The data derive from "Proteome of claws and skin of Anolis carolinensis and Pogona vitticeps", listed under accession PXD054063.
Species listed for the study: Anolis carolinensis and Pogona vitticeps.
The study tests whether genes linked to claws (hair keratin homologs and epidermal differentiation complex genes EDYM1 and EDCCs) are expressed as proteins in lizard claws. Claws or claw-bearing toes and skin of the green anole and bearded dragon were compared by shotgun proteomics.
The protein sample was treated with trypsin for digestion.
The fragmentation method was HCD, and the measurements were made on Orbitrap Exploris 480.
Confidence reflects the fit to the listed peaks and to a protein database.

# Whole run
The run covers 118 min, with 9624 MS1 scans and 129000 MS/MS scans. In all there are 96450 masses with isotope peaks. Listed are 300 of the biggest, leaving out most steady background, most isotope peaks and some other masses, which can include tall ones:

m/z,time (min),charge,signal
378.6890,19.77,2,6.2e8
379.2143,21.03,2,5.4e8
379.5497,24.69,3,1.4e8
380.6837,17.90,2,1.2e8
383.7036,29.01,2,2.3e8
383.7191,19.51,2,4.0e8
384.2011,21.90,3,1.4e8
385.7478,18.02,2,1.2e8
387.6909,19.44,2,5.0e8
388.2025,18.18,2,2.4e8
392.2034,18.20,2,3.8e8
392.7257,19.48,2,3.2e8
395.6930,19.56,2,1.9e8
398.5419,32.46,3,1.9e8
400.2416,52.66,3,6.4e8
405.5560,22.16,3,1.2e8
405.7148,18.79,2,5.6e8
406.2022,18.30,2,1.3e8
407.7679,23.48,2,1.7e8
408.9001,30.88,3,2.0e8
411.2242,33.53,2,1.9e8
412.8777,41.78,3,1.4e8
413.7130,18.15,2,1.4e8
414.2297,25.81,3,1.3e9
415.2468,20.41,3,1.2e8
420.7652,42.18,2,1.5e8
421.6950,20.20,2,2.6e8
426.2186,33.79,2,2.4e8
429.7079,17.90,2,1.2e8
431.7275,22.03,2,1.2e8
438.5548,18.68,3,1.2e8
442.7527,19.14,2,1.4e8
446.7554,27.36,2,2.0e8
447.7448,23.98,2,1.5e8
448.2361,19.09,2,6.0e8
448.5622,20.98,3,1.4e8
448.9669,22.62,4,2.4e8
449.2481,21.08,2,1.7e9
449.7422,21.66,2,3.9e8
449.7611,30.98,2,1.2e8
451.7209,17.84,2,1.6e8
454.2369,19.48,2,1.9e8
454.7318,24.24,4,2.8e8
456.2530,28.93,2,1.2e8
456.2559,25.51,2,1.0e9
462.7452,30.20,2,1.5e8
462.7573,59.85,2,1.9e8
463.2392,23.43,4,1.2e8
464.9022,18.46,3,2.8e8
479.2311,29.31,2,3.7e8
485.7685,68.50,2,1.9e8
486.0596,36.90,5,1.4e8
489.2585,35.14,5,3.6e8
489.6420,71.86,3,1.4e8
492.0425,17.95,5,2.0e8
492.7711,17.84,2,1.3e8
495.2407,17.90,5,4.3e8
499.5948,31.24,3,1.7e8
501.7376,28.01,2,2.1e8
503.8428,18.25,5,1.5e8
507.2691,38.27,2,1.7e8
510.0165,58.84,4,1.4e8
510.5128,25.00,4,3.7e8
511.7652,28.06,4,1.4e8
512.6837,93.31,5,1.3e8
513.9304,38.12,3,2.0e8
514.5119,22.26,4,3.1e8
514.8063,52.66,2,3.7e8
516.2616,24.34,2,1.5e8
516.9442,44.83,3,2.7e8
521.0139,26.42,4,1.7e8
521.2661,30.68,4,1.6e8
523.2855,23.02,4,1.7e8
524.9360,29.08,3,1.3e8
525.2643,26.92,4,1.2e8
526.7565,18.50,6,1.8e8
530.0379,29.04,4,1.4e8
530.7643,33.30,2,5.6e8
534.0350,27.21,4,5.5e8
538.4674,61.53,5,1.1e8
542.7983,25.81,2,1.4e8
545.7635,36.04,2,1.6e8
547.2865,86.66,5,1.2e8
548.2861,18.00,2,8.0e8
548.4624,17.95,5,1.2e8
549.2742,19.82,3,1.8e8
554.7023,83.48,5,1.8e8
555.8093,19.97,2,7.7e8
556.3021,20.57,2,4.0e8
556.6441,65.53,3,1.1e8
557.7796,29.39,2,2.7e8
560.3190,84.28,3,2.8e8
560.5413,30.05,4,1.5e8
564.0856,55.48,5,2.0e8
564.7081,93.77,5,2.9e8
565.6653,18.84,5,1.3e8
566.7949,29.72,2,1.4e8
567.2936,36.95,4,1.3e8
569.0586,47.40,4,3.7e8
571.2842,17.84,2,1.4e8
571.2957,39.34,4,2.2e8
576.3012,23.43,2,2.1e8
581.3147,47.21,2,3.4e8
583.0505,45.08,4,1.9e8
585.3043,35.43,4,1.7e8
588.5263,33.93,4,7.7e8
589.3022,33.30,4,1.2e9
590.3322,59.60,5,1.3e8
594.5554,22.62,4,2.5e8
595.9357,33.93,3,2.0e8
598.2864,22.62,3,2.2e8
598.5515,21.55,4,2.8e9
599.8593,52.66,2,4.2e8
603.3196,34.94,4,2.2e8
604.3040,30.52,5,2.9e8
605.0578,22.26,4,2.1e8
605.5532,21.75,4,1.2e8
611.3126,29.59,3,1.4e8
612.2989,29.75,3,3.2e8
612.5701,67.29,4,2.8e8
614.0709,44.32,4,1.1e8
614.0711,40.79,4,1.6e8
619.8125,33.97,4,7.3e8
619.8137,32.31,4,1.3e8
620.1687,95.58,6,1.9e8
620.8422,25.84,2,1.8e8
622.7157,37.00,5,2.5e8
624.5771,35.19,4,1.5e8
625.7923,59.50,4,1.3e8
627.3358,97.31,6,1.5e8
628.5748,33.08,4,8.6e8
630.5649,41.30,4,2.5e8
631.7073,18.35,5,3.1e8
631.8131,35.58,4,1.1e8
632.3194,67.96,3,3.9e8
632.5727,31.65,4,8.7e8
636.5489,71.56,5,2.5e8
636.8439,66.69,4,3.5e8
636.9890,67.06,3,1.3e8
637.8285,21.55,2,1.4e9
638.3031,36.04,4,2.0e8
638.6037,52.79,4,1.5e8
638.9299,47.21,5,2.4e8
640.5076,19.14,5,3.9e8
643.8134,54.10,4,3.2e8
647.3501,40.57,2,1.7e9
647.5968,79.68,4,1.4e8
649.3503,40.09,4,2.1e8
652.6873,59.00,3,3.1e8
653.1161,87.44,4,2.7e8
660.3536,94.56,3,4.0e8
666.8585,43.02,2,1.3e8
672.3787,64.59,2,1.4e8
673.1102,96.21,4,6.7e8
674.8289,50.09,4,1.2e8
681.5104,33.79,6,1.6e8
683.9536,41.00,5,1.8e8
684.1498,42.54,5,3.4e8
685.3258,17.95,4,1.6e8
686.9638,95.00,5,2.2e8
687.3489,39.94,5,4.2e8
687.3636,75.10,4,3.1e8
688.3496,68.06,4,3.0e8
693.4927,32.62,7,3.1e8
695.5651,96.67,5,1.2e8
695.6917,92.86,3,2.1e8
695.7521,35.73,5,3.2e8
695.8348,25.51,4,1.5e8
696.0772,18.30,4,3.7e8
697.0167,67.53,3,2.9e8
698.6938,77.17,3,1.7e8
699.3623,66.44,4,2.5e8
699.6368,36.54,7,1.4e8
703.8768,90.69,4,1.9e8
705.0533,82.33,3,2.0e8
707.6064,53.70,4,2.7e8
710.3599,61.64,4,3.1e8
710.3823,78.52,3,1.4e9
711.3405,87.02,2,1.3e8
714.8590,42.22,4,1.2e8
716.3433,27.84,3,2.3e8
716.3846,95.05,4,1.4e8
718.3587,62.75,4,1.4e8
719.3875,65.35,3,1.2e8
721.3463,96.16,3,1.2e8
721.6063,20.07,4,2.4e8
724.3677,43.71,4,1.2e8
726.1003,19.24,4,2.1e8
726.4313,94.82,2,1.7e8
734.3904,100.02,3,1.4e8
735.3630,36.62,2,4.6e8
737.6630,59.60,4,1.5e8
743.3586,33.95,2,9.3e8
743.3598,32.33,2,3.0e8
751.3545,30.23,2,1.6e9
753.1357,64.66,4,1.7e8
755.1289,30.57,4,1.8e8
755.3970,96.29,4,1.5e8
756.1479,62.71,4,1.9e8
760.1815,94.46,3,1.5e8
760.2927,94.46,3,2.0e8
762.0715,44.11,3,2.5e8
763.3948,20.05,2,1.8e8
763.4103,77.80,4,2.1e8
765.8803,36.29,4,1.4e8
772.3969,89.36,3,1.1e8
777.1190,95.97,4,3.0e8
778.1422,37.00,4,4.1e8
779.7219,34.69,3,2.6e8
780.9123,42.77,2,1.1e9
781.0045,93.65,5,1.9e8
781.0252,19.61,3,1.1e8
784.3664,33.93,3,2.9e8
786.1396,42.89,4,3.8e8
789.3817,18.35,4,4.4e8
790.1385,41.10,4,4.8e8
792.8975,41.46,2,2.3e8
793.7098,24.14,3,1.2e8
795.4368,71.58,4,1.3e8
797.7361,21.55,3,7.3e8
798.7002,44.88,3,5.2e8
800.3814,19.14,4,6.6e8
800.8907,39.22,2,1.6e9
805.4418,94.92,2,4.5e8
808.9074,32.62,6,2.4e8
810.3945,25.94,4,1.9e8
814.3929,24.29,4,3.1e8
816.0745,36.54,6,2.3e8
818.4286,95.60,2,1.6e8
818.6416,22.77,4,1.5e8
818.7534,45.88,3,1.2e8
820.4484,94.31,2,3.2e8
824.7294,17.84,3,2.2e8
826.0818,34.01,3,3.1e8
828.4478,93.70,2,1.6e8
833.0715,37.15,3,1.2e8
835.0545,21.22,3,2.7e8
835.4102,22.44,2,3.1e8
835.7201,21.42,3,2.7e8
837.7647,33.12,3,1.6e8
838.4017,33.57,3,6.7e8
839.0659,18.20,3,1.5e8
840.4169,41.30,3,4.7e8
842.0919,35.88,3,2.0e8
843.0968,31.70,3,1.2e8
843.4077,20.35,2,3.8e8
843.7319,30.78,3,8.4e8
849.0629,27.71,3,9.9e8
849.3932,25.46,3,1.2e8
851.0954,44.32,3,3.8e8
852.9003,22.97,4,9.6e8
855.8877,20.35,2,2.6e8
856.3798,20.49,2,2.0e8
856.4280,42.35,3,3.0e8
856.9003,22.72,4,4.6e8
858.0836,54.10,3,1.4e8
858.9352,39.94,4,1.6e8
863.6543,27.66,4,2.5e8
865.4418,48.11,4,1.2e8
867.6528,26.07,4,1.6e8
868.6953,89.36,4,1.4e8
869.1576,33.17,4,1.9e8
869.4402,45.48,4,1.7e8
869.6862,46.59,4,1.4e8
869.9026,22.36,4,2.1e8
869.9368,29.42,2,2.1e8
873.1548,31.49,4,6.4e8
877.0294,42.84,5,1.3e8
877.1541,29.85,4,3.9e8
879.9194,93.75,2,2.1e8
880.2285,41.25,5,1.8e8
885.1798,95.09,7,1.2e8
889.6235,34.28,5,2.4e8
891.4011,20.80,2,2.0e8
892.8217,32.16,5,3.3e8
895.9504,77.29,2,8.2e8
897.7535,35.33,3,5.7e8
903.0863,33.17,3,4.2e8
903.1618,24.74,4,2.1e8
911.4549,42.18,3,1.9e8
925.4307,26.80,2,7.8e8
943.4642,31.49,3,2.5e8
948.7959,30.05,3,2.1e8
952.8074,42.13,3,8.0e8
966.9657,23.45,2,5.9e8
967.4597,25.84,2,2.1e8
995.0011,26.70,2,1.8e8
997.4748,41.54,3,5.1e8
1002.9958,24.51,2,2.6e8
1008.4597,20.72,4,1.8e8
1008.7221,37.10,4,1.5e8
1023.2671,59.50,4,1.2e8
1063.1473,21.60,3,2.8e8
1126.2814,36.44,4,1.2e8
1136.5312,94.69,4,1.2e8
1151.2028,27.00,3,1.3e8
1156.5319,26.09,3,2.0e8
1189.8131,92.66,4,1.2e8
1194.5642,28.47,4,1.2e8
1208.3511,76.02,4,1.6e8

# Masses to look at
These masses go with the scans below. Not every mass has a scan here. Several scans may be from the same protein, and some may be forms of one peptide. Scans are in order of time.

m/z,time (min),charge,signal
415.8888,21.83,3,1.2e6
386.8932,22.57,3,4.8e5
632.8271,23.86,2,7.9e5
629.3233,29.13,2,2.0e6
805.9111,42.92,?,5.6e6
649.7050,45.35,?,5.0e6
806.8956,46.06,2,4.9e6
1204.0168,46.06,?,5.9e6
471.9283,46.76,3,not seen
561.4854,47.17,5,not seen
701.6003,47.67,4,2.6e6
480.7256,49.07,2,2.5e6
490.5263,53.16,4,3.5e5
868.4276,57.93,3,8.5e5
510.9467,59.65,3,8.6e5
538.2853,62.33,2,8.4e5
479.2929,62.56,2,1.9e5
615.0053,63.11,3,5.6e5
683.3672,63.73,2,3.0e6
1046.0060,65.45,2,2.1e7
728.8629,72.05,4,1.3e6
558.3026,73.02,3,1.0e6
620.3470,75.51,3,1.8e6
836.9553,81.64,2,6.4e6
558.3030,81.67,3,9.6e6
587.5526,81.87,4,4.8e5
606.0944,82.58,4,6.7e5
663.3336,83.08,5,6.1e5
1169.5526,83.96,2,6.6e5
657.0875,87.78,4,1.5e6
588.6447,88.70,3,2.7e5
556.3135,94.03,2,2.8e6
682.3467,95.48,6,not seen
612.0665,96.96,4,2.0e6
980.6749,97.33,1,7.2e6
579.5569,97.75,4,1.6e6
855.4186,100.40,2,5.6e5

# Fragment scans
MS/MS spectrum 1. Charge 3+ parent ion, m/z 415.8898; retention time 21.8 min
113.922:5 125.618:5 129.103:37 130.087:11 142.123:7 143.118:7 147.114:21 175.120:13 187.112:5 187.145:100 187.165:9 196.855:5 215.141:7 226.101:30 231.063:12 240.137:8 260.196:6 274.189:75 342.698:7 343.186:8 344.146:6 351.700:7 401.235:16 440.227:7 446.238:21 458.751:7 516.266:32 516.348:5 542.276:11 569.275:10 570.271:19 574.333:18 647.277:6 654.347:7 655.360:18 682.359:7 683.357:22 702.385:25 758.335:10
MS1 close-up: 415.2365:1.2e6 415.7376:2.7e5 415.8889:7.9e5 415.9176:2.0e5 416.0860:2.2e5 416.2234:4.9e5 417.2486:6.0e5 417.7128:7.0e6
Best hit: TIDDVQKGDVR, probability 0.99
Source protein: Xin actin-binding repeat-containing protein 1 (XIRP1, A0A6J0URV4)
Ion assignments:
- 175.120: y1
- 187.145: a2
- 215.141: b2
- 231.063: int(DD)
- 274.189: y2
- 342.698: y6-H2O++
- 343.186: y6-NH3++
- 344.146: int(IDD)
- 351.700: y6++
- 401.235: y7++
- 446.238: y4
- 458.751: y8++
- 516.266: y9++
- 574.333: y5
- 702.385: y6

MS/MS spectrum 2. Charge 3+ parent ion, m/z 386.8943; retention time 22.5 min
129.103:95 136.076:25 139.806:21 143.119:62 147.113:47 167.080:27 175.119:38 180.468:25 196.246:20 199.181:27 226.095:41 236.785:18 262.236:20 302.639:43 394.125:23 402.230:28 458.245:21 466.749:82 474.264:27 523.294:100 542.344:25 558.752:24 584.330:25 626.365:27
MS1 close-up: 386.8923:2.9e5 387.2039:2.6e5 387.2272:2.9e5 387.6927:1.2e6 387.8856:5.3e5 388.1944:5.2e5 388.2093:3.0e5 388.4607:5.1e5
Best hit: no peptide assigned

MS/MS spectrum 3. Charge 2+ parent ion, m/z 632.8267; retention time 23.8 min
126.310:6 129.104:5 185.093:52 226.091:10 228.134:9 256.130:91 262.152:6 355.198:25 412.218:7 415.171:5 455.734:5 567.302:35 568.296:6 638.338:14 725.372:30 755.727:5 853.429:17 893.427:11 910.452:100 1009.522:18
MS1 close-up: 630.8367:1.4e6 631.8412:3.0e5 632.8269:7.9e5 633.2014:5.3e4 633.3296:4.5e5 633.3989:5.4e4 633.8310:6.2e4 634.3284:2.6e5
Best hit: [Acetyl]-AAAVGQSAPAHSR, probability 0.99
Source protein: Peptide-N(4)-(N-acetyl-beta-glucosaminyl)asparagine amidase (NGLY1, A0ABM5GPF1)
Ion assignments:
- 185.093: b2
- 228.134: a3
- 256.130: b3
- 262.152: y2
- 355.198: b4
- 412.218: b5
- 455.734: y9++
- 567.302: y5
- 638.338: y6
- 725.372: y7
- 853.429: y8
- 893.427: y9-NH3
- 910.452: y9
- 1009.522: y10

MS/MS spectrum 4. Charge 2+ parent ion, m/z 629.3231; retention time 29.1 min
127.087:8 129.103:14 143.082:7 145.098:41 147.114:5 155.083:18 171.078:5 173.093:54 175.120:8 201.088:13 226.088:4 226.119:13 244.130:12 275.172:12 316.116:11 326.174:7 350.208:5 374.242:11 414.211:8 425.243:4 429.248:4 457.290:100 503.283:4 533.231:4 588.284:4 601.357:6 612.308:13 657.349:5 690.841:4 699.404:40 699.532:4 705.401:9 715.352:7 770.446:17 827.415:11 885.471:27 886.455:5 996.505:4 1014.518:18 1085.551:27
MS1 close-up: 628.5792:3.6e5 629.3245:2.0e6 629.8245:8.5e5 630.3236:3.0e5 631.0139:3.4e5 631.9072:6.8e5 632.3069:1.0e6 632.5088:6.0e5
Best hit: TAAEDAPVEVGAK, probability 0.99
Source protein: Parathymosin isoform X1 (PTMS, A0A6J0UNX7)
Ion assignments:
- 129.103: y1-H2O
- 143.082: int(AA)
- 145.098: a2
- 147.114: y1
- 155.083: b2-H2O
- 173.093: b2
- 201.088: int(AE)
- 226.119: b3-H2O
- 244.130: b3
- 275.172: y3
- 316.116: int(AED)
- 326.174: int(PVE)
- 350.208: y7++
- 374.242: y4
- 425.243: int(PVEV)
- 503.283: y5
- 699.404: y7
- 770.446: y8
- 885.471: y9
- 996.505: y10-H2O
- 1014.518: y10
- 1085.551: y11

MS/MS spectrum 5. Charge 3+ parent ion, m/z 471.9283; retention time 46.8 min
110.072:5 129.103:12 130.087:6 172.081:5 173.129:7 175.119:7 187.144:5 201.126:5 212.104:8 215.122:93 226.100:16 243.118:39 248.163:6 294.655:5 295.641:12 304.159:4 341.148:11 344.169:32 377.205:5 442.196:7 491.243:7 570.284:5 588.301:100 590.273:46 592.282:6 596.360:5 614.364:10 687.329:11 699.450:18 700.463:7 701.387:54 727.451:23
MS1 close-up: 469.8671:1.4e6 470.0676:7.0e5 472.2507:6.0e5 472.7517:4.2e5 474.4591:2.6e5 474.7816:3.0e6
Best hit: SIRGLSLPPAC[Carbamidomethyl]SR, probability 0.90
Source protein: Creatine kinase S-type, mitochondrial (CKMT2, A0A6J0TID5)
Ion assignments:
- 173.129: a2
- 175.119: y1
- 201.126: b2
- 295.641: y5++
- 344.169: y6++
- 590.273: y5
- 596.360: b6-H2O
- 614.364: b6
- 687.329: y6
- 727.451: b7

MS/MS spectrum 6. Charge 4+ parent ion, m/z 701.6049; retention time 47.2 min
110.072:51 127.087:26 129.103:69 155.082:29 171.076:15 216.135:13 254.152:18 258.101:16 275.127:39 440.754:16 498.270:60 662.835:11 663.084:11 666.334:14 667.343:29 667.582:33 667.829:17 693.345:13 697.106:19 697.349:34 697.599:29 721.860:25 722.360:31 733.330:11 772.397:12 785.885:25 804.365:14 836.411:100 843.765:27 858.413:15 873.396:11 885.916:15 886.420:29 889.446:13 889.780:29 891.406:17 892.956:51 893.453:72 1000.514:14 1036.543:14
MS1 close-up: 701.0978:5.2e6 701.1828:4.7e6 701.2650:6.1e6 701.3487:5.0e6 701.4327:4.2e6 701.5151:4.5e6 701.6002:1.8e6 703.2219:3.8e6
Best hit: HHTDLEASKITQGQFDDRYVLSSR, probability 0.99
Source protein: Creatine kinase S-type, mitochondrial (CKMT2, A0A6J0TID5)
Ion assignments:
- 110.072: immonium H
- 216.135: int(SK)
- 275.127: b2
- 440.754: y7++
- 498.270: y8++
- 667.343: y17+++
- 693.345: y11++
- 697.106: precursor-H2O++++
- 697.349: precursor-NH3++++
- 697.599: precursor-NH3++++ isotope
- 721.860: y12++
- 722.360: y12++ isotope
- 733.330: b6
- 785.885: y13++
- 804.365: b7
- 836.411: y14++
- 843.765: y22+++
- 873.396: b8-H2O
- 889.446: y23+++
- 889.780: y23+++ isotope
- 891.406: b8
- 892.956: y15++
- 893.453: y15++ isotope
- 1000.514: y17++

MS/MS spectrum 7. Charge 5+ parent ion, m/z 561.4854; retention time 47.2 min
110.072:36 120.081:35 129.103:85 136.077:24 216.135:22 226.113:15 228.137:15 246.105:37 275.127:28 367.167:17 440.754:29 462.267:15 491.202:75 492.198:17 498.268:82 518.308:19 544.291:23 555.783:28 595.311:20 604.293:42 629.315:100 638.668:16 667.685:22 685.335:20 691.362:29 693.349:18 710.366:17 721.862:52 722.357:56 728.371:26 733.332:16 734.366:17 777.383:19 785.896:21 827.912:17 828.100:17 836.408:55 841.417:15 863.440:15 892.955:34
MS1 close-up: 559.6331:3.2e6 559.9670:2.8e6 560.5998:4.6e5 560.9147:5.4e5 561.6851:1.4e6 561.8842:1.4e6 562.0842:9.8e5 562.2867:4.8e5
The same neutral mass as scan 6, in a different charge state and at about the same time. Shared peaks include scan 6's b6, y7++, y8++, y11++, y12++, y13++, y14++ and y15++.
Best hit: HHTDLEASKITQGQFDDRYVLSSR, probability 0.99
Source protein: Creatine kinase S-type, mitochondrial (CKMT2, A0A6J0TID5)
Ion assignments:
- 110.072: immonium H
- 120.081: immonium F
- 136.077: immonium Y
- 216.135: int(SK)
- 246.105: b4++
- 275.127: b2
- 367.167: b6++
- 440.754: y7++
- 462.267: y4
- 491.202: b4
- 498.268: y8++
- 555.783: y9++
- 604.293: b5
- 629.315: y10++
- 693.349: y11++
- 721.862: y12++
- 733.332: b6
- 777.383: y13-NH3++
- 785.896: y13++
- 827.912: y14-NH3++
- 836.408: y14++
- 892.955: y15++

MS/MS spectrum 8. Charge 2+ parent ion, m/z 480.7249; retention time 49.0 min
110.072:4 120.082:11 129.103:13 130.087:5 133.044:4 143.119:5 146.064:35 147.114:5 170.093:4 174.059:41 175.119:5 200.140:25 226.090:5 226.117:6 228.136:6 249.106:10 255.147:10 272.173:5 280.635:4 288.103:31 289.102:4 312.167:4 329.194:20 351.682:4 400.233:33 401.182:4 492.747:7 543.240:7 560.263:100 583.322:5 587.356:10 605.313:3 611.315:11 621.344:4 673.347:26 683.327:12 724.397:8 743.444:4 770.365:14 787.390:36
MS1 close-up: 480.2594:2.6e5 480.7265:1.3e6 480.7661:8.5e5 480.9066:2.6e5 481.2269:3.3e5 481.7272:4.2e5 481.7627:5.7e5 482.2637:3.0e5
Best hit: [Acetyl]-MNIC[Carbamidomethyl]AGPR, probability 0.99
Source protein: Keratin, type II cytoskeletal cochleal-like (LOC110090293, A0A6J0VBD1) (or a close relative)
Ion assignments:
- 133.044: immonium C(cam)
- 146.064: a1
- 174.059: b1
- 175.119: y1
- 200.140: int(NI-CO)
- 228.136: int(NI)
- 255.147: y2-NH3
- 272.173: y2
- 280.635: y5++
- 288.103: b2
- 312.167: y3-NH3
- 329.194: y3
- 400.233: y4
- 401.182: b3
- 543.240: y5-NH3
- 560.263: y5
- 673.347: y6
- 770.365: y7-NH3
- 787.390: y7

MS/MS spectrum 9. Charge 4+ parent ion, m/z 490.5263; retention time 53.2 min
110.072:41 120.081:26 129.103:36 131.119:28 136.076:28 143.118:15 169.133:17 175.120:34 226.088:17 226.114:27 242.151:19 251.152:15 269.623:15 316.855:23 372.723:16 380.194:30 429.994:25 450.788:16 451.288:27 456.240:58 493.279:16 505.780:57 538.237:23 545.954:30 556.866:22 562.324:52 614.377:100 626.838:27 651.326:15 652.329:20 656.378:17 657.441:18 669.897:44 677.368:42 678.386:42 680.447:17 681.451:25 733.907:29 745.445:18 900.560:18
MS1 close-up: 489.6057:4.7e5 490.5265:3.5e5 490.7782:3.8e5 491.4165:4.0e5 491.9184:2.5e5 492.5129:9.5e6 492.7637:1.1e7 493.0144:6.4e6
Best hit: LEHLITELVHQRDVTR, probability 0.99
Source protein: Cytoplasmic dynein 1 heavy chain 1 isoform X2 (DYNC1H1, A0ABM5FBK3)
Ion assignments:
- 110.072: immonium H
- 175.120: y1
- 380.194: b3
- 429.994: y14++++
- 456.240: y7++
- 493.279: b4
- 505.780: y8++
- 562.324: y9++
- 626.838: y10++
- 677.368: y11++
- 733.907: y12++

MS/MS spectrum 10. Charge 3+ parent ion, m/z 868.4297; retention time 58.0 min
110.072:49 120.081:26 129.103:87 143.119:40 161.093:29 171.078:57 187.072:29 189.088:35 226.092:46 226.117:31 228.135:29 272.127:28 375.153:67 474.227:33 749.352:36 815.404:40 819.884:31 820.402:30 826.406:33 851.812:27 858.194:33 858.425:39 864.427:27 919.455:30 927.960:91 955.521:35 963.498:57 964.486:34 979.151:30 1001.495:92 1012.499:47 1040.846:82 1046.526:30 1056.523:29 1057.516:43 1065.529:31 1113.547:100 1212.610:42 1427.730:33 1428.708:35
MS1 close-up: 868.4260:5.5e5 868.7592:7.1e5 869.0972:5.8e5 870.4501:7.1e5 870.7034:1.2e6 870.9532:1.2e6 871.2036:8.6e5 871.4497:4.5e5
Best hit: TSGEVQFPTTQSQVTSVQDHIDAK, probability 0.90
Source protein: Xin actin-binding repeat-containing protein 1 (XIRP1, A0A6J0URV4)
Ion assignments:
- 110.072: immonium H
- 120.081: immonium F
- 129.103: y1-H2O
- 161.093: a2
- 171.078: b2-H2O
- 187.072: int(GE)
- 189.088: b2
- 228.135: int(VQ)
- 375.153: b4
- 474.227: b5
- 749.352: b7
- 820.402: y15-NH3++
- 826.406: y7
- 919.455: y17-NH3++
- 927.960: y17++
- 1001.495: y18++
- 1012.499: y9
- 1056.523: y19-H2O++
- 1065.529: y19++
- 1113.547: y10
- 1212.610: y11
- 1427.730: y13

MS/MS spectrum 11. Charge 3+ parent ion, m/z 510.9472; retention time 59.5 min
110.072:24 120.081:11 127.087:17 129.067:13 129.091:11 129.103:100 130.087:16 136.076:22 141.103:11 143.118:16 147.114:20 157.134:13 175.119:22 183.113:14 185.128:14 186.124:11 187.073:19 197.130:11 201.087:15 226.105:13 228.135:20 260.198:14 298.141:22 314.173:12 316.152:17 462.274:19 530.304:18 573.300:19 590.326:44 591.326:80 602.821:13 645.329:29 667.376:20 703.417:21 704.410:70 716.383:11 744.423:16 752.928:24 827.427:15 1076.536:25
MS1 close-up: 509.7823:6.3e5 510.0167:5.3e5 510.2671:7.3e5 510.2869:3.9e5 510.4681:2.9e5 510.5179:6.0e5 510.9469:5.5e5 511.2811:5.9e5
Best hit: LNVKNEELEAMIK, probability 0.99
Source protein: Myosin regulatory light chain 11 (MYL11, A0A6J0V8L8)
Ion assignments:
- 129.103: y1-H2O
- 130.087: y1-NH3
- 147.114: y1
- 228.135: b2
- 260.198: y2
- 314.173: int(LEA)
- 462.274: y4
- 573.300: y5-H2O
- 591.326: y5
- 602.821: y10++
- 704.410: y6
- 827.427: b7
- 1076.536: y9

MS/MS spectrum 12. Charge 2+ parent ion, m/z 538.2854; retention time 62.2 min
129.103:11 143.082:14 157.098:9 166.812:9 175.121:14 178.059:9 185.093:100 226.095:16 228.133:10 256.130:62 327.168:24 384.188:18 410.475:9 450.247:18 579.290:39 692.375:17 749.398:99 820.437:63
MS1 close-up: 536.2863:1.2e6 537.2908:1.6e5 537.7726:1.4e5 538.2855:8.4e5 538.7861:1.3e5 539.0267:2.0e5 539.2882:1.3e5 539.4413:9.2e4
Best hit: [Acetyl]-AAAAGLEFQR, probability 0.99
Source protein: 26S proteasome non-ATPase regulatory subunit 11 isoform X1 (PSMD11, A0A6J0U1B1)
Ion assignments:
- 143.082: int(AA)
- 157.098: a2
- 175.121: y1
- 185.093: b2
- 228.133: a3
- 256.130: b3
- 327.168: b4
- 384.188: b5
- 450.247: y3
- 579.290: y4
- 692.375: y5
- 749.398: y6
- 820.437: y7

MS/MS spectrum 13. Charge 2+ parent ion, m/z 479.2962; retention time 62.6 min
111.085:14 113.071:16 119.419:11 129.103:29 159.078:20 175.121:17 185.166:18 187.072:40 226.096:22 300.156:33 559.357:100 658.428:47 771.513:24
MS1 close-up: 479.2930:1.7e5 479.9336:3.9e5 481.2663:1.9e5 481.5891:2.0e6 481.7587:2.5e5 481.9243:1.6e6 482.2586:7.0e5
Best hit: GELVSIIAR, probability 0.90
Source protein: Inosine-5'-monophosphate dehydrogenase (IMPDH2, A0A6J0TU03)
Ion assignments:
- 159.078: a2
- 175.121: y1
- 187.072: b2
- 300.156: b3
- 559.357: y5
- 658.428: y6
- 771.513: y7

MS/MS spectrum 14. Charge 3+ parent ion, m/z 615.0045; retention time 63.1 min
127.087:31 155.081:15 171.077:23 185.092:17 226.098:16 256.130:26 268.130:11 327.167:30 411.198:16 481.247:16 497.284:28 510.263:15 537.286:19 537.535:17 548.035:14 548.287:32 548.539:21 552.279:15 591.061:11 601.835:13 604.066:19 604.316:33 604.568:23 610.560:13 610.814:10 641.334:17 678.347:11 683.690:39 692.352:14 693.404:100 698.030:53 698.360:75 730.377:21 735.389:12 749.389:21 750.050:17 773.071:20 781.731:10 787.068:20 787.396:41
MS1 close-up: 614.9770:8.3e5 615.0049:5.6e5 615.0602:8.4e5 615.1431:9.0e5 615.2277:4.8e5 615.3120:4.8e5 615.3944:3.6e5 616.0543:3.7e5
Best hit: [Acetyl]-AAAAATAAPGGAGAVPVPGAPR, probability 0.90
Source protein: Mitogen-activated protein kinase (MAPK3, A0A6J0U5L5)
Ion assignments:
- 185.092: b2
- 256.130: b3
- 327.167: b4
- 411.198: int(PGGAGA)
- 497.284: y5
- 552.279: b7-H2O
- 601.835: y14++
- 693.404: y7

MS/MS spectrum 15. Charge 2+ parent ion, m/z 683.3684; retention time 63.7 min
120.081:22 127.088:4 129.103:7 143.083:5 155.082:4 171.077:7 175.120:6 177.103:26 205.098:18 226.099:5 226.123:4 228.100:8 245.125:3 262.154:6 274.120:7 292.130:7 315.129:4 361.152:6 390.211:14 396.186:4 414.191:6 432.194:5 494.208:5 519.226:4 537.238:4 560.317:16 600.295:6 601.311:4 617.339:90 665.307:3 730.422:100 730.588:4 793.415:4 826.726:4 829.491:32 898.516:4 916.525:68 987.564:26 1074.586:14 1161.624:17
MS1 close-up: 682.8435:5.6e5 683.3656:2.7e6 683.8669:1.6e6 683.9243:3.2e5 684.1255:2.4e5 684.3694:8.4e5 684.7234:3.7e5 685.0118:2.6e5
Best hit: GFSSASVIGGLGASR, probability 0.90
Source protein: Keratin, type II cytoskeletal cochleal-like (LOC110090293, A0A6J0VBD1) (or a close relative)
Ion assignments:
- 120.081: immonium F
- 175.120: y1
- 177.103: a2
- 205.098: b2
- 245.125: y2-NH3
- 262.154: y2
- 274.120: b3-H2O
- 292.130: b3
- 361.152: b4-H2O
- 390.211: y4
- 432.194: b5-H2O
- 519.226: b6-H2O
- 537.238: b6
- 560.317: y6
- 617.339: y7
- 730.422: y8
- 829.491: y9
- 898.516: y10-H2O
- 916.525: y10
- 987.564: y11
- 1074.586: y12
- 1161.624: y13

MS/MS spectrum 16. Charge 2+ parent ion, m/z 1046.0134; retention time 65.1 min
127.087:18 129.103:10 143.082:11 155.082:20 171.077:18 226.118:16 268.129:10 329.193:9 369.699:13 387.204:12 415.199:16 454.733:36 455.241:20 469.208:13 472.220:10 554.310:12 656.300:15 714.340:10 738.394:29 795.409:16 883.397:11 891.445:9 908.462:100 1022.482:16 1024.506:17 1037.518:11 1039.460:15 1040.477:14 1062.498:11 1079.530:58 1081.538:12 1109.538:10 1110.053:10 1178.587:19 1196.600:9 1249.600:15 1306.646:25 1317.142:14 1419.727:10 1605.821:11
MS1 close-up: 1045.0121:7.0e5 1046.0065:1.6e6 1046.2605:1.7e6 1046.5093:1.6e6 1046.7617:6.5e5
Best hit: GPAGSAGERGEAGPSGQAGPAGPR, probability 0.60; else anything else, probability 0.40
Source protein: Collagen type I alpha 2 chain (COL1A2, G1KNZ5, Anolis carolinensis), if the peptide is right
Ion assignments:
- 127.087: a2
- 155.082: b2
- 226.118: b3
- 329.193: y3
- 554.310: y6
- 1040.477: b12

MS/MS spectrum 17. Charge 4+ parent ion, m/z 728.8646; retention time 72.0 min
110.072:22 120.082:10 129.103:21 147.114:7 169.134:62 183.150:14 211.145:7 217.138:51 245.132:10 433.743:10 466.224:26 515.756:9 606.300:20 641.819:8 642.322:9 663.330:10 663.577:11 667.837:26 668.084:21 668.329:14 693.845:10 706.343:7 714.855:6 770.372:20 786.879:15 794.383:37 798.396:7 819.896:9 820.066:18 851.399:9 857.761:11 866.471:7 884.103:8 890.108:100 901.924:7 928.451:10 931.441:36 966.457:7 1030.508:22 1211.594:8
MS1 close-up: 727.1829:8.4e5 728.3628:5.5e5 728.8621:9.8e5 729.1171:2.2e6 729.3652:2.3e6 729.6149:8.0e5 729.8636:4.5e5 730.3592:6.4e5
Best hit: LMPLLRQEETEDAEQVVHGGAFEGTR, probability 0.90
Source protein: EH domain-containing protein 2 (EHD2, A0ABM5ETG0)
Ion assignments:
- 110.072: immonium H
- 120.082: immonium F
- 183.150: int(PL-CO)
- 211.145: int(PL)
- 217.138: a2
- 245.132: b2
- 466.224: y9++
- 515.756: y10++
- 667.837: y24++++
- 668.084: y24++++ isotope
- 668.329: y24++++ 2nd isotope
- 693.845: y13++
- 786.879: y15++
- 794.383: y8
- 819.896: b14-NH3++
- 820.066: y22+++
- 851.399: y16++
- 857.761: y23+++
- 890.108: y24+++
- 901.924: y17++
- 931.441: y9
- 1030.508: y10

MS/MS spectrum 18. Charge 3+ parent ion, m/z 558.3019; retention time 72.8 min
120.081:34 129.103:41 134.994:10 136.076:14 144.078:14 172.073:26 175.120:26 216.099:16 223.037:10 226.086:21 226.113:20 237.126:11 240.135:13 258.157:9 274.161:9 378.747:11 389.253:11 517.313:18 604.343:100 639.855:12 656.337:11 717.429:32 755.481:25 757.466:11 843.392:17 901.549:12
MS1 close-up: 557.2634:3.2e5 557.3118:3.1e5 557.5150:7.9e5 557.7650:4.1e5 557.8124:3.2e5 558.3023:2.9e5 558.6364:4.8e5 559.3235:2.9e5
Best hit: QVDEKDQLISQLTR, probability 0.90
Source protein: Myosin tail domain-containing protein (A0A803SV09, Anolis carolinensis)
Ion assignments:
- 175.120: y1
- 216.099: int(SQ)
- 258.157: y2-H2O
- 389.253: y3
- 517.313: y4
- 604.343: y5
- 717.429: y6
- 843.392: b7

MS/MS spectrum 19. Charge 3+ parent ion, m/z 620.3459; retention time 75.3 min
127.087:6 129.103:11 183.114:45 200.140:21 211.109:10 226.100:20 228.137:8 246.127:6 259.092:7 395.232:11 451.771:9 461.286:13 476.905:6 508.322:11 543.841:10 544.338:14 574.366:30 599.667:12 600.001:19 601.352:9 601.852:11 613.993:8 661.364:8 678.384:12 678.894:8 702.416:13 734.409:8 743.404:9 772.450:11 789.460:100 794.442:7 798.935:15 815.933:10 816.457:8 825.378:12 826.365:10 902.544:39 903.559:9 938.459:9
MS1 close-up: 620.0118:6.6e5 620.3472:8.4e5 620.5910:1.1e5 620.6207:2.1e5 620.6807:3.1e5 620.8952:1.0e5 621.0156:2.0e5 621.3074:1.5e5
Best hit: QVDEKDQLISQLTRGK isolated at M+1, probability 0.90
Source protein: Myosin tail domain-containing protein (A0A803SV09, Anolis carolinensis)
Ion assignments:
- 129.103: y1-H2O
- 200.140: a2
- 211.109: b2-NH3
- 228.137: b2
- 395.232: y7++
- 451.771: y8++
- 461.286: y4
- 508.322: y9++
- 574.366: y5
- 613.993: precursor-H2O+++
- 702.416: y6
- 789.460: y7
- 815.933: y14++
- 825.378: b7-H2O
- 826.365: b7-NH3
- 902.544: y8
- 938.459: b8-H2O

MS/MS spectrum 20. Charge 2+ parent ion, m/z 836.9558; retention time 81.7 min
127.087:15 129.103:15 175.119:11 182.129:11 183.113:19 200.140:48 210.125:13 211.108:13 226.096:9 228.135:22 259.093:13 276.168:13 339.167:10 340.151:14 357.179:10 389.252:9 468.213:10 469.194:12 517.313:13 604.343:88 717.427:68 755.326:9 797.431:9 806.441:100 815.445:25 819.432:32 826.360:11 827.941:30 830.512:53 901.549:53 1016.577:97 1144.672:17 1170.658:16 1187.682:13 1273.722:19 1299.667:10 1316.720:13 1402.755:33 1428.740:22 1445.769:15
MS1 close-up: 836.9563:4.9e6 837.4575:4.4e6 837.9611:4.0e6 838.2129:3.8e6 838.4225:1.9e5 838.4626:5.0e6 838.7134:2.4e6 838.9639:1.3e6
Best hit: QVEDKDQLISQLTR, probability 0.70; else QVDEKDQLISQLTR, probability 0.05; else anything else, probability 0.25
Ion assignments under the best match:
- 175.119: y1
- 200.140: a2
- 210.125: b2-H2O
- 211.108: b2-NH3
- 228.135: b2
- 276.168: y2
- 339.167: b3-H2O
- 340.151: b3-NH3
- 357.179: b3
- 389.252: y3
- 517.313: y4
- 604.343: y5
- 717.427: y6
- 826.360: b7-NH3
- 827.941: precursor-H2O++
- 830.512: y7
- 1316.720: y11
- 1428.740: y12-NH3
- 1445.769: y12

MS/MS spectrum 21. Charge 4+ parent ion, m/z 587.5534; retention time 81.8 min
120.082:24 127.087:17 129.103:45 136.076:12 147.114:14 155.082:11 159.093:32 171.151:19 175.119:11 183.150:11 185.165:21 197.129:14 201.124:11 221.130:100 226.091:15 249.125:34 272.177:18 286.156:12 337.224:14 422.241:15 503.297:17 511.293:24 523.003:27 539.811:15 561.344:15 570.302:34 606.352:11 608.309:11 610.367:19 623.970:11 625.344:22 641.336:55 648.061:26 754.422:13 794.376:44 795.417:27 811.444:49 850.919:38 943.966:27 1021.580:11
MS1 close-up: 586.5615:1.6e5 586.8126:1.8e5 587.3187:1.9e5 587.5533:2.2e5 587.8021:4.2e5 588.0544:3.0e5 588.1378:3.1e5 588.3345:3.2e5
Best hit: TFLVWINEEDHTRVISMEK, probability 0.90
Source protein: Creatine kinase S-type, mitochondrial (CKMT2, A0A6J0TID5)
Ion assignments:
- 120.082: immonium F
- 129.103: y1-H2O
- 147.114: y1
- 159.093: immonium W
- 221.130: a2
- 249.125: b2
- 608.309: y10++
- 794.376: y13++
- 850.919: y14++
- 943.966: y15++

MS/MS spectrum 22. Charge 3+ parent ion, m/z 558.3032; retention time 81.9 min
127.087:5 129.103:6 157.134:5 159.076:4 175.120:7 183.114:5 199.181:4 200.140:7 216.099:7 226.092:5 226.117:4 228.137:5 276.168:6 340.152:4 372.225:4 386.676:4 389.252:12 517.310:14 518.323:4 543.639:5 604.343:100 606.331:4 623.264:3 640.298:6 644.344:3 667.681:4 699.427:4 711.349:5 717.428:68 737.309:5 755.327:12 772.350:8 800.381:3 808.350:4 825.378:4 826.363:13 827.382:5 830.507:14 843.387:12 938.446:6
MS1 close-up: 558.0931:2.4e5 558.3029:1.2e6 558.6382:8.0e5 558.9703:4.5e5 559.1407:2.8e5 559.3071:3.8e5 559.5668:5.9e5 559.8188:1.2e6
Same precursor as scan 18, but 9 min later. Recurring here: scan 18's b7, y1, y3, y4, y5 and y6.
Best hit: QVDEKDQLISQLTR, probability 0.99
Source protein: Myosin tail domain-containing protein (A0A803SV09, Anolis carolinensis)
Ion assignments:
- 175.120: y1
- 200.140: a2
- 216.099: int(SQ)
- 228.137: b2
- 276.168: y2
- 372.225: y3-NH3
- 389.252: y3
- 517.310: y4
- 604.343: y5
- 717.428: y6
- 825.378: b7-H2O
- 826.363: b7-NH3
- 830.507: y7
- 843.387: b7

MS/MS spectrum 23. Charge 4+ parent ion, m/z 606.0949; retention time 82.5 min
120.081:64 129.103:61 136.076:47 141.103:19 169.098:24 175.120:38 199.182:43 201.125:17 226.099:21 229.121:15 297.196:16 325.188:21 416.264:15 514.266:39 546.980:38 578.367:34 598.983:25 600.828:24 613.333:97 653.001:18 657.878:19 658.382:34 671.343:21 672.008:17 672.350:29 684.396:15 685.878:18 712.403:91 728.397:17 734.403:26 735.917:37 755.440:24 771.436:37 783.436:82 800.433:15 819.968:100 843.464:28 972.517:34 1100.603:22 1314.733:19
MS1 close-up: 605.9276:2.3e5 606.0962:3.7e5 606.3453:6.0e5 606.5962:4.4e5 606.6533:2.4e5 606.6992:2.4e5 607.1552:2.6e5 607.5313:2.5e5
Best hit: REDLVVAPAGVTLKEANEILQR, probability 0.99
Source protein: Inosine-5'-monophosphate dehydrogenase (IMPDH2, A0A6J0TU03)
Ion assignments:
- 141.103: int(AP-CO)
- 169.098: int(AP)
- 175.120: y1
- 201.125: int(VT)
- 229.121: int(DL)
- 325.188: int(PAGV)
- 416.264: y3
- 514.266: b4
- 546.980: y15+++
- 613.333: b5
- 657.878: y11++
- 658.382: y5
- 712.403: b6
- 735.917: y13++
- 755.440: a7
- 771.436: y14++
- 783.436: b7
- 819.968: y15++
- 843.464: y7
- 972.517: y8
- 1100.603: y9
- 1314.733: y11

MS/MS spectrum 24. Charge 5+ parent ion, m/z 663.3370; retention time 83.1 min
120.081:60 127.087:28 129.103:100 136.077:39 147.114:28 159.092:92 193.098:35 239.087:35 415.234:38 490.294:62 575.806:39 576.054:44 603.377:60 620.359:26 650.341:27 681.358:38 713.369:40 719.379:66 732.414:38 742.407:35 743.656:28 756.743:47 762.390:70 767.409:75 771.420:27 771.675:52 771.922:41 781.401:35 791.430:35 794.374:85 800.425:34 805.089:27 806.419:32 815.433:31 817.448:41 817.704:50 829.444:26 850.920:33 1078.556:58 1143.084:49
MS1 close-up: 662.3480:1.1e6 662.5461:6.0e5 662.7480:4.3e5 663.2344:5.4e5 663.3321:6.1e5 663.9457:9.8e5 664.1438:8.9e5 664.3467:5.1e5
Best hit: GIWHNNDKTFLVWINEEDHTRVISMEK isolated at M+1, probability 0.60; else anything else, probability 0.40
Source protein: Creatine kinase S-type, mitochondrial (CKMT2, A0A6J0TID5), if the peptide is right
Ion assignments:
- 120.081: immonium F
- 129.103: y1-H2O
- 147.114: y1
- 159.092: immonium W
- 713.369: b12++
- 794.374: y13++
- 806.419: b13++
- 850.920: y14++

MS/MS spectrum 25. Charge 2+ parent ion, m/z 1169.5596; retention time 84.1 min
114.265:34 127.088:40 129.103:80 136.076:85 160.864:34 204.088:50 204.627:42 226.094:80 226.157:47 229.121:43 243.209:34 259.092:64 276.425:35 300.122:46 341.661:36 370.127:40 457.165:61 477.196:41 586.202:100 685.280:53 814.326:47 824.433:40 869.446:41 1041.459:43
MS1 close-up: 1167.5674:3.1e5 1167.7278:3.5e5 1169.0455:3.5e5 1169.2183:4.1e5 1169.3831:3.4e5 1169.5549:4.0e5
Best hit: not identified

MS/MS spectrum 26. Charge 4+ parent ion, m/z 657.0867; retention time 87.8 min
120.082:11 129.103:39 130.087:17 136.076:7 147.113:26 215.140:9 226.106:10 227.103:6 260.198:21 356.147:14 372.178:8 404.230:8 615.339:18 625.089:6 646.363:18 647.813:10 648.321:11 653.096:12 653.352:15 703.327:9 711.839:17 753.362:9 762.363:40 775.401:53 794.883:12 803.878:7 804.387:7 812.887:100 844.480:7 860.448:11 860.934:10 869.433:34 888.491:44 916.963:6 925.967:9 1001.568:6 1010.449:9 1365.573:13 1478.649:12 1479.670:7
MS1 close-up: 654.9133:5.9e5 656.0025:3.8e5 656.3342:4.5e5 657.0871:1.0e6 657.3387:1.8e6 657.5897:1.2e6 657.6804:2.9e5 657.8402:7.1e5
Best hit: KQFLEELLTTQC[Carbamidomethyl]DRFTPEEIK, probability 0.99
Source protein: Myosin regulatory light chain 11 (MYL11, A0A6J0V8L8)
Ion assignments:
- 120.082: immonium F
- 129.103: y1-H2O
- 130.087: y1-NH3
- 147.113: y1
- 215.140: int(LT)
- 227.103: int(PE)
- 260.198: y2
- 356.147: int(PEE)
- 372.178: int(LEE)
- 404.230: b3
- 615.339: y5
- 646.363: b5
- 647.813: y10++
- 648.321: y10++ isotope
- 703.327: y11-NH3++
- 711.839: y11++
- 753.362: y12-H2O++
- 762.363: y12++
- 775.401: b6
- 794.883: b13-H2O++
- 803.878: b13++
- 804.387: y13-NH3++
- 812.887: y13++
- 869.433: y14++
- 888.491: b7
- 916.963: y15-H2O++
- 925.967: y15++
- 1001.568: b8

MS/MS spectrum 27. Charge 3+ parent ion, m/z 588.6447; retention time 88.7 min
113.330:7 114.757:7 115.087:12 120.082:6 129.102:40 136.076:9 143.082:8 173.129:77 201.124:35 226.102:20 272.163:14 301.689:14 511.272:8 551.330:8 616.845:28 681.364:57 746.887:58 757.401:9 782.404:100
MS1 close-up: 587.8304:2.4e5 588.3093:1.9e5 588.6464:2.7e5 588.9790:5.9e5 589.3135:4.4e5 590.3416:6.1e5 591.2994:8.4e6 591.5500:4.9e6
Best hit: SLAMEMILTGDRLSAR, probability 0.90
Source protein: Enoyl-CoA hydratase, mitochondrial (ECHS1, A0A6J0SIG9)
Ion assignments:
- 173.129: a2
- 201.124: b2
- 272.163: b3
- 301.689: y5++
- 551.330: y10++
- 616.845: y11++
- 681.364: y12++
- 746.887: y13++
- 757.401: y7-NH3
- 782.404: y14++

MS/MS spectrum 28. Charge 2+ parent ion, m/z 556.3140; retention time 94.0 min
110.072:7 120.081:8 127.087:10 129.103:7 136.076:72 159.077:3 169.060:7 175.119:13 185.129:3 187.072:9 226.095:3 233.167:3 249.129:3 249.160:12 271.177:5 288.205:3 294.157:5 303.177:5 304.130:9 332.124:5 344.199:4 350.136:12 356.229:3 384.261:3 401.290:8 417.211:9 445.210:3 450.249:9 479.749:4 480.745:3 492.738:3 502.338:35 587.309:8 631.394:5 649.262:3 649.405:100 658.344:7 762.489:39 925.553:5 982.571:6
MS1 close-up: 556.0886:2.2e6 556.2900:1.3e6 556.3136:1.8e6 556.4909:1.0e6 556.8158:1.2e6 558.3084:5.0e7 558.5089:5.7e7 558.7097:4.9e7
Best hit: EGYIFTLLR, probability 0.99
Source protein: Histidine-rich glycoprotein (HRG, A0A6J0V233)
Ion assignments:
- 120.081: immonium F
- 136.076: immonium Y
- 159.077: a2
- 169.060: b2-H2O
- 175.119: y1
- 187.072: b2
- 271.177: y2-NH3
- 288.205: y2
- 332.124: b3-H2O
- 350.136: b3
- 384.261: y3-NH3
- 401.290: y3
- 445.210: b4-H2O
- 502.338: y4
- 631.394: y5-H2O
- 649.405: y5
- 762.489: y6
- 925.553: y7
- 982.571: y8

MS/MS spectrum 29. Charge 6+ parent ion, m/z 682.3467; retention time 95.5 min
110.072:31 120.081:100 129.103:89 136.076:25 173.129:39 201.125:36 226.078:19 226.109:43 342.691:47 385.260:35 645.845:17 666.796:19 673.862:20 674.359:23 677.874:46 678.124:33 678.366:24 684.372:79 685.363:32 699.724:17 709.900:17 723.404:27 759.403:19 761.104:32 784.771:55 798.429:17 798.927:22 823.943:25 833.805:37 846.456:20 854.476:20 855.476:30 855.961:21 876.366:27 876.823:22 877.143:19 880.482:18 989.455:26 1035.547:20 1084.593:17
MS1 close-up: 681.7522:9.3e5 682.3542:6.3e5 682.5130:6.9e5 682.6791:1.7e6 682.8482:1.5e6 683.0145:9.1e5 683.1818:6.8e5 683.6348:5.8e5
Best hit: LSDVDRDGMLDDEEFALASHLIEVKLEGHGLPSDLPR, probability 0.90
Source protein: EH domain-containing protein 2 (EHD2, A0ABM5ETG0)
Ion assignments:
- 110.072: immonium H
- 120.081: immonium F
- 173.129: a2
- 201.125: b2
- 342.691: y6++
- 385.260: y3
- 645.845: y12++
- 666.796: b12++
- 684.372: y6
- 699.724: y19+++
- 709.900: y13++
- 723.404: y20+++
- 761.104: y21+++
- 784.771: y22+++
- 823.943: y15++
- 833.805: y23+++
- 854.476: y8
- 876.823: y24+++
- 880.482: y16++
- 989.455: b9
- 1084.593: y20++

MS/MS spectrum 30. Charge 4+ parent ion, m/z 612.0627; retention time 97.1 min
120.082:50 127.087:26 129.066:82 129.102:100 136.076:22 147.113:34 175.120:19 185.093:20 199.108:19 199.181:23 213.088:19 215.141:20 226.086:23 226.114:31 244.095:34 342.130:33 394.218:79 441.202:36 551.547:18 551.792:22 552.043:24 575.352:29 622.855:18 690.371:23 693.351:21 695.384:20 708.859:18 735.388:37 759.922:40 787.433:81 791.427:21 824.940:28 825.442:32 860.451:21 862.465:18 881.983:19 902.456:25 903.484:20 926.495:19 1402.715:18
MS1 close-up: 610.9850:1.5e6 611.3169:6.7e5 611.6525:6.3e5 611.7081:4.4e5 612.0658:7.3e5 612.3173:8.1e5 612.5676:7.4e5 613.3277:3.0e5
Best hit: GADPEDVIMGAFKVLDPDGKGSVK, probability 0.90
Source protein: Myosin regulatory light chain 11 (MYL11, A0A6J0V8L8)
Ion assignments:
- 120.082: immonium F
- 129.066: b2
- 129.102: y1-H2O
- 147.113: y1
- 185.093: int(DP-CO)
- 213.088: int(DP)
- 226.086: b3-H2O
- 244.095: b3
- 342.130: int(DPE)
- 394.218: y8++
- 575.352: y6
- 690.371: y7
- 695.384: y13++
- 787.433: y8
- 824.940: y16++
- 825.442: y16++ isotope
- 902.456: y9

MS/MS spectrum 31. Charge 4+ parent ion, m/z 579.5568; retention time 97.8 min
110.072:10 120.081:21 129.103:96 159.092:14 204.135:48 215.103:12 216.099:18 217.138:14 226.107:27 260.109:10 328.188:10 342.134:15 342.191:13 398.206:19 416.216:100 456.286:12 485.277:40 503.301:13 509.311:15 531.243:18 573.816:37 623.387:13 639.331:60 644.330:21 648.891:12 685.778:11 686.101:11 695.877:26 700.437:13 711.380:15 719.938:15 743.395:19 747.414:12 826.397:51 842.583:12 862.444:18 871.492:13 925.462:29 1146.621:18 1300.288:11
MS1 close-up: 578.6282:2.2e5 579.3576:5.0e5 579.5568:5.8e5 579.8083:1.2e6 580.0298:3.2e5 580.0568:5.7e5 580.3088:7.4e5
Best hit: LKGADPEDVIMGAFKVLDPDGK, probability 0.99
Source protein: Myosin regulatory light chain 11 (MYL11, A0A6J0V8L8)
Ion assignments:
- 120.081: immonium F
- 129.103: y1-H2O
- 204.135: y2
- 215.103: int(DV)
- 260.109: int(MGA)
- 328.188: int(DVI)
- 342.134: int(DPE)
- 398.206: y4-H2O
- 416.216: y4
- 456.286: int(KVLD)
- 485.277: b5
- 531.243: y5
- 573.816: y11++
- 639.331: y12++
- 644.330: y6
- 695.877: y13++
- 711.380: b7
- 743.395: y7
- 826.397: b8
- 871.492: y8
- 925.462: b9
- 1146.621: y11

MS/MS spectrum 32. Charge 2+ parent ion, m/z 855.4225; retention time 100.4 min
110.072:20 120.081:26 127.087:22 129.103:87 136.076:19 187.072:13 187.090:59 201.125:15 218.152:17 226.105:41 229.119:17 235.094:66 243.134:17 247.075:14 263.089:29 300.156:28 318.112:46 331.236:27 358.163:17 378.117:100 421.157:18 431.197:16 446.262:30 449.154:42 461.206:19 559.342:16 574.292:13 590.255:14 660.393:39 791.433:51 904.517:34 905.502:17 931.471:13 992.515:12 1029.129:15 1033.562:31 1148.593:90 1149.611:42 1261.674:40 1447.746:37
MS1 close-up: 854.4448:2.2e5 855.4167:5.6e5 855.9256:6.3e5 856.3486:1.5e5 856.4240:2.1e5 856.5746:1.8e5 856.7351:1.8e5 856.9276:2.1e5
Best hit: MMDALDELMTLDIAK, probability 0.90
Source protein: EH domain-containing protein 2 (EHD2, A0ABM5ETG0)
Ion assignments:
- 129.103: y1-H2O
- 187.072: int(DA)
- 201.125: y2-NH3
- 218.152: y2
- 229.119: int(LD)
- 235.094: a2
- 243.134: int(EL)
- 247.075: int(MD)
- 263.089: b2
- 300.156: int(DAL)
- 318.112: int(MDA)
- 331.236: y3
- 358.163: int(LDE)
- 378.117: b3
- 421.157: a4
- 431.197: int(MDAL)
- 446.262: y4
- 449.154: b4
- 461.206: int(MTLD)
- 559.342: y5
- 660.393: y6
- 791.433: y7
- 904.517: y8
- 1033.562: y9
- 1148.593: y10
- 1261.674: y11
- 1447.746: y13

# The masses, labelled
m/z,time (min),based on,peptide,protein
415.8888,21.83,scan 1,TIDDVQKGDVR,XIRP1
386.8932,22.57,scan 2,unknown,-
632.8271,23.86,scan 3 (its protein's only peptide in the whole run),[Acetyl]-AAAVGQSAPAHSR,NGLY1 (rests on one peptide)
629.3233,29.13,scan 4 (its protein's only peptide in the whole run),TAAEDAPVEVGAK,PTMS (rests on one peptide)
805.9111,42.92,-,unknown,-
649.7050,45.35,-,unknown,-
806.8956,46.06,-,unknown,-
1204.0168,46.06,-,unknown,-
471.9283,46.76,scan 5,SIRGLSLPPAC[Carbamidomethyl]SR,CKMT2
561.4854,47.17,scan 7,HHTDLEASKITQGQFDDRYVLSSR,CKMT2
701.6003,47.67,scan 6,HHTDLEASKITQGQFDDRYVLSSR,CKMT2
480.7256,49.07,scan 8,[Acetyl]-MNIC[Carbamidomethyl]AGPR,"Keratin, type II cytoskeletal cochleal-like (A0A6J0VBD1) (or a close relative)"
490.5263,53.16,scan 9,LEHLITELVHQRDVTR,DYNC1H1
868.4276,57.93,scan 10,TSGEVQFPTTQSQVTSVQDHIDAK,XIRP1
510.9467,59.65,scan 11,LNVKNEELEAMIK,MYL11
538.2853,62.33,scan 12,[Acetyl]-AAAAGLEFQR,PSMD11
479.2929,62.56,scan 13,GELVSIIAR,IMPDH2
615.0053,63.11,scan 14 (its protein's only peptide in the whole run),[Acetyl]-AAAAATAAPGGAGAVPVPGAPR,MAPK3 (rests on one peptide)
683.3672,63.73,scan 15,GFSSASVIGGLGASR,"Keratin, type II cytoskeletal cochleal-like (A0A6J0VBD1) (or a close relative)"
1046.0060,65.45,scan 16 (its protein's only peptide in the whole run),GPAGSAGERGEAGPSGQAGPAGPR (uncertain),"COL1A2, if the peptide is right (rests on one peptide)"
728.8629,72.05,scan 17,LMPLLRQEETEDAEQVVHGGAFEGTR,EHD2
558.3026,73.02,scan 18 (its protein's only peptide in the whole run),QVDEKDQLISQLTR,Myosin tail domain-containing protein (A0A803SV09) (rests on one peptide)
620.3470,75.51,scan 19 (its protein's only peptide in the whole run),QVDEKDQLISQLTRGK isolated at M+1,Myosin tail domain-containing protein (A0A803SV09) (rests on one peptide)
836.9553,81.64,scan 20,QVEDKDQLISQLTR (uncertain),-
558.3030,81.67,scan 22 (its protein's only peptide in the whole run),QVDEKDQLISQLTR,Myosin tail domain-containing protein (A0A803SV09) (rests on one peptide)
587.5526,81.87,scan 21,TFLVWINEEDHTRVISMEK,CKMT2
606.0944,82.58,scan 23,REDLVVAPAGVTLKEANEILQR,IMPDH2
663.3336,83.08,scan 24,GIWHNNDKTFLVWINEEDHTRVISMEK isolated at M+1 (uncertain),"CKMT2, if the peptide is right"
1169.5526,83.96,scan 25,unknown,-
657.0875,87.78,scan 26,KQFLEELLTTQC[Carbamidomethyl]DRFTPEEIK,MYL11
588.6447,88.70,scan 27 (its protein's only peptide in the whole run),SLAMEMILTGDRLSAR,ECHS1 (rests on one peptide)
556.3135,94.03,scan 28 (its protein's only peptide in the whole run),EGYIFTLLR,HRG (rests on one peptide)
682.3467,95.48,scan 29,LSDVDRDGMLDDEEFALASHLIEVKLEGHGLPSDLPR,EHD2
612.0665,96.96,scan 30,GADPEDVIMGAFKVLDPDGKGSVK,MYL11
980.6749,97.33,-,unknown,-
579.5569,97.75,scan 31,LKGADPEDVIMGAFKVLDPDGK,MYL11
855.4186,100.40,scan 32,MMDALDELMTLDIAK,EHD2

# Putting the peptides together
- Scans 1 and 10: 2 peptides of Xin actin-binding repeat-containing protein 1 (XIRP1, A0A6J0URV4). These scans cover residues 956-966 and 1498-1521 of its 2543 residues.
- Scans 5, 6, 7 and 21: 3 peptides of Creatine kinase S-type, mitochondrial (CKMT2, A0A6J0TID5). These scans cover residues 141-164, 170-182 and 258-276 of its 419 residues. Scan 24 may belong here too.
- Scans 8 and 15: 2 peptides of Keratin, type II cytoskeletal cochleal-like (LOC110090293, A0A6J0VBD1). These scans cover residues 1-8 and 15-29 of its 779 residues.
- Scans 11, 26, 30 and 31: 4 peptides of Myosin regulatory light chain 11 (MYL11, A0A6J0V8L8). These scans cover residues 61-73 and 92-138 of its 170 residues.
- Scans 13 and 23: 2 peptides of Inosine-5'-monophosphate dehydrogenase (IMPDH2, A0A6J0TU03). These scans cover residues 182-203 and 216-224 of its 538 residues.
- Scans 17, 29 and 32: 3 peptides of EH domain-containing protein 2 (EHD2, A0ABM5ETG0). These scans cover residues 376-416 and 485-521 of its 536 residues.
- Scans 18, 19 and 22: 2 peptides of Myosin tail domain-containing protein (A0A803SV09, Anolis carolinensis). These scans cover residues 245-260 of its 891 residues.